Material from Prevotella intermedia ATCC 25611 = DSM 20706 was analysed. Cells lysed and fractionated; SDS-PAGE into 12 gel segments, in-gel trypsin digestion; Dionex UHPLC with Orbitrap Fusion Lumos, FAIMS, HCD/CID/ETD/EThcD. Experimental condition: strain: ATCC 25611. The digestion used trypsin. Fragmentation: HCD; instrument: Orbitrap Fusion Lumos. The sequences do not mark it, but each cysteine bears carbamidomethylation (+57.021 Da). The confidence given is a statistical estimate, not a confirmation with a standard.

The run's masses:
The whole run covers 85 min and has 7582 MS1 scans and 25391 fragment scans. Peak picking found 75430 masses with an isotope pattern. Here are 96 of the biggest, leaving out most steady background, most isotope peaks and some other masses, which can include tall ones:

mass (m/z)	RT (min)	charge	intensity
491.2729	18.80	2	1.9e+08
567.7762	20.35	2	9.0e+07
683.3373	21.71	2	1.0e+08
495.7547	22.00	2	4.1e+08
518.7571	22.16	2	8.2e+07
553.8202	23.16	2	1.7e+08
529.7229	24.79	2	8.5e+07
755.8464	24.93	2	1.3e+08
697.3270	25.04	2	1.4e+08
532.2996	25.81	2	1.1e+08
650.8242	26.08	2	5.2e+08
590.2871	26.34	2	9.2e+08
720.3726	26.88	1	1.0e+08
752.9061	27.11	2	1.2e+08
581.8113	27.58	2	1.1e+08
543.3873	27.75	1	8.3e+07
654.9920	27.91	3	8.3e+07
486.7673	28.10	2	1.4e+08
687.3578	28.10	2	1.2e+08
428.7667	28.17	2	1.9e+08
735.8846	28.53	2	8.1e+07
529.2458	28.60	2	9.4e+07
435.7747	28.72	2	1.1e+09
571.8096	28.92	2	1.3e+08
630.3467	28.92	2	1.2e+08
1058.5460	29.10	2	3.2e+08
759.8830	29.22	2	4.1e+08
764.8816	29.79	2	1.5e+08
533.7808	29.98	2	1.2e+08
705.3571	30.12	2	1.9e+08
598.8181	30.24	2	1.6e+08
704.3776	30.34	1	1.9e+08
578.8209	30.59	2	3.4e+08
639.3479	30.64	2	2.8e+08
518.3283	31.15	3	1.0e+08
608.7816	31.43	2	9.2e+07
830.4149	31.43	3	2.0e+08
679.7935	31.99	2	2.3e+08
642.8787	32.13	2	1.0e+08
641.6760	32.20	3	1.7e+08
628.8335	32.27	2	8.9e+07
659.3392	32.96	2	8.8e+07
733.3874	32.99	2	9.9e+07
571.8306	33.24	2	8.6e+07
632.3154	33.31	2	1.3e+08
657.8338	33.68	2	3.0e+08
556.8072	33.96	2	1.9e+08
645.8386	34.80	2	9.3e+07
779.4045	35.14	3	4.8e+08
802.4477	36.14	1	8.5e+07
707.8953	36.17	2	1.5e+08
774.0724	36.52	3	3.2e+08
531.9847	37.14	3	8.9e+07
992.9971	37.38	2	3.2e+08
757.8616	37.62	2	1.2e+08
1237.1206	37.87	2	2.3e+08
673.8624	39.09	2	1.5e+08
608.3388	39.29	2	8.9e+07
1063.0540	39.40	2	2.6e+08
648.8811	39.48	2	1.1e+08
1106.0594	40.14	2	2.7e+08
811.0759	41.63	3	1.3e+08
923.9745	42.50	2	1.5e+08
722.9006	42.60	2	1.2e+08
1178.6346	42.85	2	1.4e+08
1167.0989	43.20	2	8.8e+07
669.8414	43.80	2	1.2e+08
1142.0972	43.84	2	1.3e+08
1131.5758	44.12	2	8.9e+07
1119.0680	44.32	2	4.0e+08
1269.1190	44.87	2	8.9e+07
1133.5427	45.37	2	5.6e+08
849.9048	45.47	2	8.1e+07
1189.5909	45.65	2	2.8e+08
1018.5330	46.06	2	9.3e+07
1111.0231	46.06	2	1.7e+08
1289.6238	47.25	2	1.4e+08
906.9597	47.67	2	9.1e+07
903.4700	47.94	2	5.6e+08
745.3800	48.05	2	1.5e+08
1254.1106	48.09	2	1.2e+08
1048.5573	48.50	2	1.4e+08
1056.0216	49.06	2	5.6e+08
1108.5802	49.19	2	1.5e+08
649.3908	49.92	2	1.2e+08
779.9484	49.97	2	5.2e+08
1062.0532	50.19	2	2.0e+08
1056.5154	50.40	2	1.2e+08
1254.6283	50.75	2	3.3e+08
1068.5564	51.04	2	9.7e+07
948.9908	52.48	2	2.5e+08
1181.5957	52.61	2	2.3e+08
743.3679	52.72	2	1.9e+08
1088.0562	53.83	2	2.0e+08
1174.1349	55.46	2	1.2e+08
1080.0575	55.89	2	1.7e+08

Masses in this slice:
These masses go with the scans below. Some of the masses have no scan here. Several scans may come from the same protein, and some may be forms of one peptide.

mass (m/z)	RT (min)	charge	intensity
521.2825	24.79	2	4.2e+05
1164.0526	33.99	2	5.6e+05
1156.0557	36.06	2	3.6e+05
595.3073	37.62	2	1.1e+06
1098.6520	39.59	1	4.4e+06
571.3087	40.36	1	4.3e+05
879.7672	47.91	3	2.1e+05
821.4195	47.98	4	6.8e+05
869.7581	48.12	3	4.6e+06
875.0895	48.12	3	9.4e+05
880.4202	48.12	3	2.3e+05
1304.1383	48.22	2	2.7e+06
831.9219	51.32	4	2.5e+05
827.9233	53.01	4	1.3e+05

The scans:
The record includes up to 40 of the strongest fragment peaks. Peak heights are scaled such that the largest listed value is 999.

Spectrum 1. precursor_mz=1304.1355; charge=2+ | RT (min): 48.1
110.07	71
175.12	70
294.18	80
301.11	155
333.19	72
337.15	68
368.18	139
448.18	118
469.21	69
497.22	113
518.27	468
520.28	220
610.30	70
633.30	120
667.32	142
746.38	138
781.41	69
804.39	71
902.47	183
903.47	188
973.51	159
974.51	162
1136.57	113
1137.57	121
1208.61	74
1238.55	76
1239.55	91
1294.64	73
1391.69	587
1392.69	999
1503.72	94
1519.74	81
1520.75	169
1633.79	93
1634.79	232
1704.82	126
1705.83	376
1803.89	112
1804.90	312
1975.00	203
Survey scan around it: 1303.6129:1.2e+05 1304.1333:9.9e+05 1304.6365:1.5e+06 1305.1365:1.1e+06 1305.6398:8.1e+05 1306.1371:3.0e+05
Ions assigned: 110.07 -> imm(H), 294.18 -> y2+, 368.18 -> b3+, 497.22 -> b4+, 520.28 -> y4+, 610.30 -> b5+, 667.32 -> b6+, 1238.55 -> y12+, 1239.55 -> y12+ isotope
Assignment: VMHELGIETLFVSNASGGMNPEFK
Estimated probability: 0.90

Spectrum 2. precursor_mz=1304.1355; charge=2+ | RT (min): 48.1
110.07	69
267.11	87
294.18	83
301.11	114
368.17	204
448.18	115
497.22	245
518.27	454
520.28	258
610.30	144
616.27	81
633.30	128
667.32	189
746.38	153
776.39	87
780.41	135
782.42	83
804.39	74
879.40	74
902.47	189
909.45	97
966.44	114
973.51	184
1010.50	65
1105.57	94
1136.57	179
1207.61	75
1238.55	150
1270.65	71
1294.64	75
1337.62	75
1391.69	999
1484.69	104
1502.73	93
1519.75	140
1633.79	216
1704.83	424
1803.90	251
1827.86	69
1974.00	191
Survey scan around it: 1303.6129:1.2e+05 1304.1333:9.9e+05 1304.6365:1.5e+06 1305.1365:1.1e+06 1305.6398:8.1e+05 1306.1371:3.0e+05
Same precursor as scan 1 and at about the same time. The peaks in common include scan 1's b3+, b4+, b5+, b6+, y2+, y4+ and y12+.
Ions assigned: 110.07 -> imm(H), 294.18 -> y2+, 368.17 -> b3+, 497.22 -> b4+, 520.28 -> y4+, 610.30 -> b5+, 667.32 -> b6+, 780.41 -> b7+, 879.40 -> y8+, 909.45 -> b8+, 966.44 -> y9+, 1010.50 -> b9+, 1105.57 -> b10-H2O+, 1238.55 -> y12+, 1270.65 -> b11+, 1337.62 -> y13+, 1484.69 -> y14+, 1827.86 -> y17+
Assignment: VMHELGIETLFVSNASGGMNPEFK
Estimated probability: 0.99

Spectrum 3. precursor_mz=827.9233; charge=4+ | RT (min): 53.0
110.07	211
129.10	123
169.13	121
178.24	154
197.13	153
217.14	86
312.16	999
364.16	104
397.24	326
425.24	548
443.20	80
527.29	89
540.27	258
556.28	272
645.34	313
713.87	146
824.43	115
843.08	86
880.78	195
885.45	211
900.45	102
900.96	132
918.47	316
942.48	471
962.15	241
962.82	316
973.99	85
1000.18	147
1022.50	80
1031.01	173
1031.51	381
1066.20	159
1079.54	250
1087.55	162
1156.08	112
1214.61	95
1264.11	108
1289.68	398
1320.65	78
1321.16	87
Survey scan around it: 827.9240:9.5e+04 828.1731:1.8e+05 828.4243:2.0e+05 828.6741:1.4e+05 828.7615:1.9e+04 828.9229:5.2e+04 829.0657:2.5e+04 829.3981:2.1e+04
Ions assigned: 110.07 -> imm(H), 169.13 -> a2+, 197.13 -> b2+, 312.16 -> b3+, 364.16 -> internal PEH, 397.24 -> a4+, 425.24 -> b4+, 527.29 -> y5+, 540.27 -> y10++, 556.28 -> b5+, 645.34 -> y12++, 713.87 -> y13++, 843.08 -> y22+++, 880.78 -> y23+++, 885.45 -> y8+, 900.45 -> y16++, 900.96 -> y16++ isotope, 918.47 -> y24+++, 942.48 -> y9+, 962.15 -> y25+++, 973.99 -> y17++, 1022.50 -> y18-NH3++, 1031.01 -> y18++, 1031.51 -> y18++ isotope, 1079.54 -> y10+, 1087.55 -> y19++, 1156.08 -> y20++, 1264.11 -> y22++, 1289.68 -> y12+, 1320.65 -> y23++
Assignment: [+26.0157]-IGDLMIITDHINFFPEHPLHGPNFPTGPR
Estimated probability: 0.85

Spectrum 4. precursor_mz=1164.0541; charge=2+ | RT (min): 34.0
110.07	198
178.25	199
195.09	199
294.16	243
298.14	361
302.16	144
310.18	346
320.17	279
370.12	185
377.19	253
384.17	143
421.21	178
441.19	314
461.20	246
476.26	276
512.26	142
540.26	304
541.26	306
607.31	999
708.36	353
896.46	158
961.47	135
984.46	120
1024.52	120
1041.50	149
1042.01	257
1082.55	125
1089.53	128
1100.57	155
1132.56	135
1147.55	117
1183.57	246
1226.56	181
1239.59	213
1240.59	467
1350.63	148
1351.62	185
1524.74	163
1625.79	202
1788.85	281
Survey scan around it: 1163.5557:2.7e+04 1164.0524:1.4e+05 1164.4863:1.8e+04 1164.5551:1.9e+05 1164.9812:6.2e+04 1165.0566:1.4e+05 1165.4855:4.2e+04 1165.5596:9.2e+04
Ions assigned: 110.07 -> imm(H), 294.16 -> internal HGV, 298.14 -> internal PAE, 310.18 -> y2+, 320.17 -> b3-CH4SO+, 377.19 -> b4-CH4SO+, 384.17 -> b3+, 421.21 -> y3-H2O+, 441.19 -> b4+, 461.20 -> internal PAEY, 476.26 -> b5-CH4SO+, 512.26 -> a5+, 540.26 -> b5+, 607.31 -> y5+, 708.36 -> y6+, 896.46 -> b9-CH4SO+, 984.46 -> y8+, 1024.52 -> b10-CH4SO+, 1239.59 -> y11+, 1350.63 -> y12-NH3+, 1351.62 -> y12-NH3+ isotope
Assignment: VM[+15.9949]HGVYTGVQGPTFETPAEYK
Estimated probability: 0.90

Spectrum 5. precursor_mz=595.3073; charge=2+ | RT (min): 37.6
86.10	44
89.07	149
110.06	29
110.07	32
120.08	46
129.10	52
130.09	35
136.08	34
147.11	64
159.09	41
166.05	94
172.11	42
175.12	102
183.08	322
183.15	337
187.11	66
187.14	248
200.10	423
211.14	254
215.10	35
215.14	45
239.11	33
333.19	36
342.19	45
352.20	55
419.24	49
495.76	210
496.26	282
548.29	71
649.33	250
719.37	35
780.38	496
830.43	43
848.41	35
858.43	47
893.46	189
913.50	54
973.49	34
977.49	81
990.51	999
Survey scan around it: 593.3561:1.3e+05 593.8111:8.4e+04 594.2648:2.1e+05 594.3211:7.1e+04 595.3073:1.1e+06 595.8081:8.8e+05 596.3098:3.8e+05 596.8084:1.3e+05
Ions assigned: 86.10 -> imm(L/I), 172.11 -> a2+, 175.12 -> y1+, 183.08 -> b2-NH3+, 183.15 -> internal PL-CO, 200.10 -> b2+, 211.14 -> internal PL, 342.19 -> internal PLM, 419.24 -> y3+, 495.76 -> y8++, 548.29 -> y4+, 649.33 -> y5+, 780.38 -> y6+, 893.46 -> y7+, 973.49 -> y8-NH3+, 990.51 -> y8+
Assignment: AQPLMTEIMR
Estimated probability: 0.99

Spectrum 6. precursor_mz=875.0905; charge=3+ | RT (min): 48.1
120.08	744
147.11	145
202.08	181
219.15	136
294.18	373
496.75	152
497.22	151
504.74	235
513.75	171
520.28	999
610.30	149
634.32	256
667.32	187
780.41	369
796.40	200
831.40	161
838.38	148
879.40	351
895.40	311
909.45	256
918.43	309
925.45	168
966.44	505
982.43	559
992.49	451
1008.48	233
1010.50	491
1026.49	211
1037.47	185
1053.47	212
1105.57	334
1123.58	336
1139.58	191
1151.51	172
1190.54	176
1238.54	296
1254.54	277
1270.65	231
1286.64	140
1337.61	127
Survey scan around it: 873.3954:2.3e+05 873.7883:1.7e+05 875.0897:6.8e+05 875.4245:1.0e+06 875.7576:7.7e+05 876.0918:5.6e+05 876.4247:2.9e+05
Against scan 1, this peptide measures about 15.99 Da heavier. Shared peaks include scan 1's b4+, b5+, b6+, y2+ and y4+. Moved by the same mass: scan 1's y12+ to 1254.54.
Ions assigned: 120.08 -> imm(F), 147.11 -> y1+, 202.08 -> internal SN, 294.18 -> y2+, 496.75 -> b9-H2O++, 497.22 -> b4+, 520.28 -> y4+, 610.30 -> b5+, 634.32 -> y5+, 667.32 -> b6+, 780.41 -> b7+, 831.40 -> y8-CH4SO+, 838.38 -> y7+, 895.40 -> y8+, 909.45 -> b8+, 918.43 -> y9-CH4SO+, 982.43 -> y9+, 992.49 -> b9-H2O+, 1010.50 -> b9+, 1053.47 -> y10+, 1105.57 -> b10-H2O+, 1123.58 -> b10+, 1190.54 -> y12-CH4SO+, 1254.54 -> y12+, 1270.65 -> b11+
Assignment: VMHELGIETLFVSNASGGM[+15.9949]NPEFK
Estimated probability: 0.99

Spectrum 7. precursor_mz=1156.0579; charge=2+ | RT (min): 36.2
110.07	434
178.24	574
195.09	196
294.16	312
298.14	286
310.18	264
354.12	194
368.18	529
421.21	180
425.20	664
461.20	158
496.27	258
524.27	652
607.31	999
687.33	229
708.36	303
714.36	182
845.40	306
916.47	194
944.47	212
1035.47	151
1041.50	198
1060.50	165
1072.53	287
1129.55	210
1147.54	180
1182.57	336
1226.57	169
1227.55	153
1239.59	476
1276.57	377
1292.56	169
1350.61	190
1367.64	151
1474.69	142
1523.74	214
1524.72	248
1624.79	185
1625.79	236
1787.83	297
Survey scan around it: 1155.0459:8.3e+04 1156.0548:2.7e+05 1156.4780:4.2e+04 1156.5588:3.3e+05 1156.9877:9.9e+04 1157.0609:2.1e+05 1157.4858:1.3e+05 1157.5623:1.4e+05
Against scan 4, the neutral mass is about 15.99 Da lighter. The peaks in common include that scan's y2+, y5+, y6+ and y11+. Shifted by that mass: that scan's b3+ to 368.18, b4+ to 425.20, b5+ to 524.27.
Ions assigned: 110.07 -> imm(H), 195.09 -> internal HG, 294.16 -> internal HGV, 298.14 -> internal PAE, 310.18 -> y2+, 368.18 -> b3+, 421.21 -> y3-H2O+, 425.20 -> b4+, 461.20 -> internal PAEY, 496.27 -> a5+, 524.27 -> b5+, 607.31 -> y5+, 687.33 -> b6+, 708.36 -> y6+, 845.40 -> b8+, 916.47 -> a9+, 944.47 -> b9+, 1072.53 -> b10+, 1129.55 -> b11+, 1147.54 -> precursor-NH3++, 1182.57 -> y10+, 1239.59 -> y11+, 1367.64 -> y12+, 1523.74 -> y14+, 1624.79 -> y15+, 1625.79 -> y15+ isotope, 1787.83 -> y16+
Assignment: VMHGVYTGVQGPTFETPAEYK
Estimated probability: 0.99

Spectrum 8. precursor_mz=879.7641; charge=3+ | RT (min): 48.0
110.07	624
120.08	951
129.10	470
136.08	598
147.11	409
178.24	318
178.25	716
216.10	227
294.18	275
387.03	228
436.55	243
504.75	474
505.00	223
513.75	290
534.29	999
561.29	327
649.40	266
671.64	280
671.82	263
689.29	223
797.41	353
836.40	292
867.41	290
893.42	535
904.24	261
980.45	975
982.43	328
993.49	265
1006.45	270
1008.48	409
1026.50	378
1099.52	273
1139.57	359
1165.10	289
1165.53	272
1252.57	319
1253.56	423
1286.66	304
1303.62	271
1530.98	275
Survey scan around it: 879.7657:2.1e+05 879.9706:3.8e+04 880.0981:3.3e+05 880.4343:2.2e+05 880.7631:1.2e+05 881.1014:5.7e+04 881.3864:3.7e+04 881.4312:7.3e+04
Ions assigned: 110.07 -> imm(H), 120.08 -> imm(F), 129.10 -> y1-H2O+, 147.11 -> y1+, 216.10 -> internal ASG, 294.18 -> y2+, 504.75 -> b9-H2O++, 513.75 -> b9++, 534.29 -> y4+, 561.29 -> b10-H2O++, 836.40 -> y7+, 893.42 -> y8+, 980.45 -> y9+, 1008.48 -> b9-H2O+, 1026.50 -> b9+, 1139.57 -> b10+, 1165.53 -> y11+, 1252.57 -> y12+, 1253.56 -> y12+ isotope, 1286.66 -> b11+
Assignment: VM[+15.9949]HELGIETLFVSNASGGMNPE[+14.0157]FK
Estimated probability: 0.35

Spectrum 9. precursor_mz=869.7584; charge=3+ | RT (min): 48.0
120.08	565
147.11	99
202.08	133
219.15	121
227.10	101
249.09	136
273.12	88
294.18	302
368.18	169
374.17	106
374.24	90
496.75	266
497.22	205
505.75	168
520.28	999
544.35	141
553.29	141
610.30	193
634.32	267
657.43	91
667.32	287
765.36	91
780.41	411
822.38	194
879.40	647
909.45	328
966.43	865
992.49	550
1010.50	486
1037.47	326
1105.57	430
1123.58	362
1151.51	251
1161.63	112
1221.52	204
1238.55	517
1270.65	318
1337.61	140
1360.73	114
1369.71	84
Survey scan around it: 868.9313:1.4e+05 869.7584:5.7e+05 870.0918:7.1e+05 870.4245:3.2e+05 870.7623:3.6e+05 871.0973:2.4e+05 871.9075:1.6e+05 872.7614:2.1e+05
The same neutral mass as scan 1, at another charge and at about the same time. Recurring here: that scan's b3+, b4+, b5+, b6+, y2+, y4+ and y12+.
Ions assigned: 120.08 -> imm(F), 147.11 -> y1+, 202.08 -> internal SN, 227.10 -> internal PE, 273.12 -> internal SNA, 294.18 -> y2+, 368.18 -> b3+, 374.17 -> internal PEF, 496.75 -> b9-H2O++, 497.22 -> b4+, 505.75 -> b9++, 520.28 -> y4+, 553.29 -> b10-H2O++, 610.30 -> b5+, 634.32 -> y5+, 667.32 -> b6+, 765.36 -> y6+, 780.41 -> b7+, 822.38 -> y7+, 879.40 -> y8+, 909.45 -> b8+, 966.43 -> y9+, 992.49 -> b9-H2O+, 1010.50 -> b9+, 1037.47 -> y10+, 1105.57 -> b10-H2O+, 1123.58 -> b10+, 1151.51 -> y11+, 1221.52 -> y12-NH3+, 1238.55 -> y12+, 1270.65 -> b11+, 1337.61 -> y13+, 1369.71 -> b12+
Assignment: VMHELGIETLFVSNASGGMNPEFK
Estimated probability: 0.99

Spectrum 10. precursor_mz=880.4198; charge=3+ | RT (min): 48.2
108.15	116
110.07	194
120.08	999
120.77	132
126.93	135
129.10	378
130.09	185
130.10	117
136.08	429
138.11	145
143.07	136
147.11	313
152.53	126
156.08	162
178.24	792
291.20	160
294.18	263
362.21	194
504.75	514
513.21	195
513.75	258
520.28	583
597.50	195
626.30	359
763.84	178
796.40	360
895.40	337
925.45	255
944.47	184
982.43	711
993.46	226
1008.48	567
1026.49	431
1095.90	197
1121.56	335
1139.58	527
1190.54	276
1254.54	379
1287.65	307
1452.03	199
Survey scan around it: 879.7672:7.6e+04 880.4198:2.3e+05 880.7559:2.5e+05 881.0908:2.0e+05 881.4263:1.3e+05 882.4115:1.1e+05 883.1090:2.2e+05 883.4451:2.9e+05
Relative to scan 6, this peptide measures about 15.99 Da heavier. Shared peaks include scan 6's y1+, y2+, y4+, y8+, y9+ and y12+. Moved by the same mass: that scan's b4+ to 513.21, b5+ to 626.30, b7+ to 796.40, b8+ to 925.45, b9+ to 1026.49.
Ions assigned: 110.07 -> imm(H), 120.08 -> imm(F), 129.10 -> y1-H2O+, 130.09 -> y1-NH3+, 147.11 -> y1+, 294.18 -> y2+, 362.21 -> internal TLF, 504.75 -> b9-H2O++, 513.21 -> b4+, 513.75 -> b9++, 520.28 -> y4+, 626.30 -> b5+, 796.40 -> b7+, 895.40 -> y8+, 925.45 -> b8+, 982.43 -> y9+, 1008.48 -> b9-H2O+, 1026.49 -> b9+, 1121.56 -> b10-H2O+, 1139.58 -> b10+, 1190.54 -> y12-CH4SO+, 1254.54 -> y12+
Assignment: VM[+15.9949]HELGIETLFVSNASGGM[+15.9949]NPEFK
Estimated probability: 0.99

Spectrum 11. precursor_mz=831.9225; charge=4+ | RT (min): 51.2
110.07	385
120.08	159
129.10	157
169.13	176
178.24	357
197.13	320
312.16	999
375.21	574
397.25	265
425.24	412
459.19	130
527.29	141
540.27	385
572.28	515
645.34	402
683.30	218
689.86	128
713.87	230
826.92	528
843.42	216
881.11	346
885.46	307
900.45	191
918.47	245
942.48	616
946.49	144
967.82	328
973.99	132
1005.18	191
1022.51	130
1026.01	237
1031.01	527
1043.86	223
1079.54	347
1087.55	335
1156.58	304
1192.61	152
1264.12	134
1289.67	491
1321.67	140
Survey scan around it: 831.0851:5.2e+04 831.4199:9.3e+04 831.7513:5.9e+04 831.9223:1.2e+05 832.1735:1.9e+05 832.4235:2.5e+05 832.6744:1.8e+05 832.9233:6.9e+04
Compared with scan 3, the neutral mass is about 16.00 Da heavier. Shared peaks include scan 3's y12++, y13++, y16++, y17++, y18++, y19++, y22++ and y24+++. Shifted by that mass: scan 3's b5+ to 572.28.
Ions assigned: 110.07 -> imm(H), 120.08 -> imm(F), 169.13 -> a2+, 197.13 -> b2+, 312.16 -> b3+, 397.25 -> a4+, 425.24 -> b4+, 527.29 -> y5+, 540.27 -> y10++, 572.28 -> b5+, 645.34 -> y12++, 689.86 -> b12++, 713.87 -> y13++, 826.92 -> y15++, 885.46 -> y8+, 900.45 -> y16++, 918.47 -> y24+++, 942.48 -> y9+, 973.99 -> y17++, 1005.18 -> y26+++, 1031.01 -> y18++, 1079.54 -> y10+, 1087.55 -> y19++, 1264.12 -> y22++, 1289.67 -> y12+
Assignment: [+26.0157]-IGDLM[+15.9949]IITDHINFFPEHPLHGPNFPTGPR
Estimated probability: 0.90

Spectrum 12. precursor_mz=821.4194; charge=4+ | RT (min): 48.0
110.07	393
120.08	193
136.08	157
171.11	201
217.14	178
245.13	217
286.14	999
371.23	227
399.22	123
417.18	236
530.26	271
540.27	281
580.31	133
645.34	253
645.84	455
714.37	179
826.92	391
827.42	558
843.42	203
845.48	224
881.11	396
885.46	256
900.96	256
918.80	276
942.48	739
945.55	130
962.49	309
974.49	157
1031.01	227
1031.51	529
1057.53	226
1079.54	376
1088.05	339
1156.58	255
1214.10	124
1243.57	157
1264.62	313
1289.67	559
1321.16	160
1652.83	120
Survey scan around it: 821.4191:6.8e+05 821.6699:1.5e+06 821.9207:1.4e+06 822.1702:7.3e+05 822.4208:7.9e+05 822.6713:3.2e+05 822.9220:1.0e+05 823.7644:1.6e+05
Compared with scan 3, the neutral mass is about 26.02 Da lighter. The peaks in common include scan 3's y8+, y9+, y10+, y10++, y12+, y12++ and y18++. Moved by the same mass: scan 3's b2+ to 171.11, b3+ to 286.14, b4+ to 399.22, b5+ to 530.26.
Ions assigned: 110.07 -> imm(H), 120.08 -> imm(F), 171.11 -> b2+, 217.14 -> internal LM-CO, 245.13 -> internal LM, 286.14 -> b3+, 371.23 -> a4+, 399.22 -> b4+, 417.18 -> internal GDLM, 530.26 -> b5+, 540.27 -> y10++, 645.34 -> y12++, 826.92 -> y15++, 827.42 -> y15++ isotope, 885.46 -> y8+, 942.48 -> y9+, 1031.01 -> y18++, 1031.51 -> y18++ isotope, 1079.54 -> y10+, 1289.67 -> y12+, 1652.83 -> y15+
Assignment: IGDLMIITDHINFFPEHPLHGPNFPTGPR
Estimated probability: 0.90

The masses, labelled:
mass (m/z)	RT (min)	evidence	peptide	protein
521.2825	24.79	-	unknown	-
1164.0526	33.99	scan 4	VM[+15.9949]HGVYTGVQGPTFETPAEYK	Purine nucleoside phosphorylase (A0A246EUJ0)
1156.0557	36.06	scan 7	VMHGVYTGVQGPTFETPAEYK	Purine nucleoside phosphorylase (A0A246EUJ0)
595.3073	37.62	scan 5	AQPLMTEIMR	Purine nucleoside phosphorylase (A0A246EUJ0)
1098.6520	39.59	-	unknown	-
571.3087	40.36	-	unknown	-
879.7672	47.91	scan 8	VM[+15.9949]HELGIETLFVSNASGGMNPE[+14.0157]FK (only a guess)	Purine nucleoside phosphorylase (A0A246EUJ0), if the peptide is right
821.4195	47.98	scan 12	IGDLMIITDHINFFPEHPLHGPNFPTGPR	Purine nucleoside phosphorylase (A0A246EUJ0)
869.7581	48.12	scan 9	VMHELGIETLFVSNASGGMNPEFK	Purine nucleoside phosphorylase (A0A246EUJ0)
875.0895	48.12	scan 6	VMHELGIETLFVSNASGGM[+15.9949]NPEFK	Purine nucleoside phosphorylase (A0A246EUJ0)
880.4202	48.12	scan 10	VM[+15.9949]HELGIETLFVSNASGGM[+15.9949]NPEFK	Purine nucleoside phosphorylase (A0A246EUJ0)
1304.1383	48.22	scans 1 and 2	VMHELGIETLFVSNASGGMNPEFK	Purine nucleoside phosphorylase (A0A246EUJ0)
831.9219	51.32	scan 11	[+26.0157]-IGDLM[+15.9949]IITDHINFFPEHPLHGPNFPTGPR	Purine nucleoside phosphorylase (A0A246EUJ0)
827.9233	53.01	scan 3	[+26.0157]-IGDLMIITDHINFFPEHPLHGPNFPTGPR	Purine nucleoside phosphorylase (A0A246EUJ0)

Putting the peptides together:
- Scans 1, 2, 3, 4, 5, 6, 7, 9, 10, 11 and 12: 4 peptides of Purine nucleoside phosphorylase (CTI16_02890, A0A246EUJ0). These scans cover residues 97-149, 176-196 and 254-263 of its 269 residues. Scan 8 may belong here too.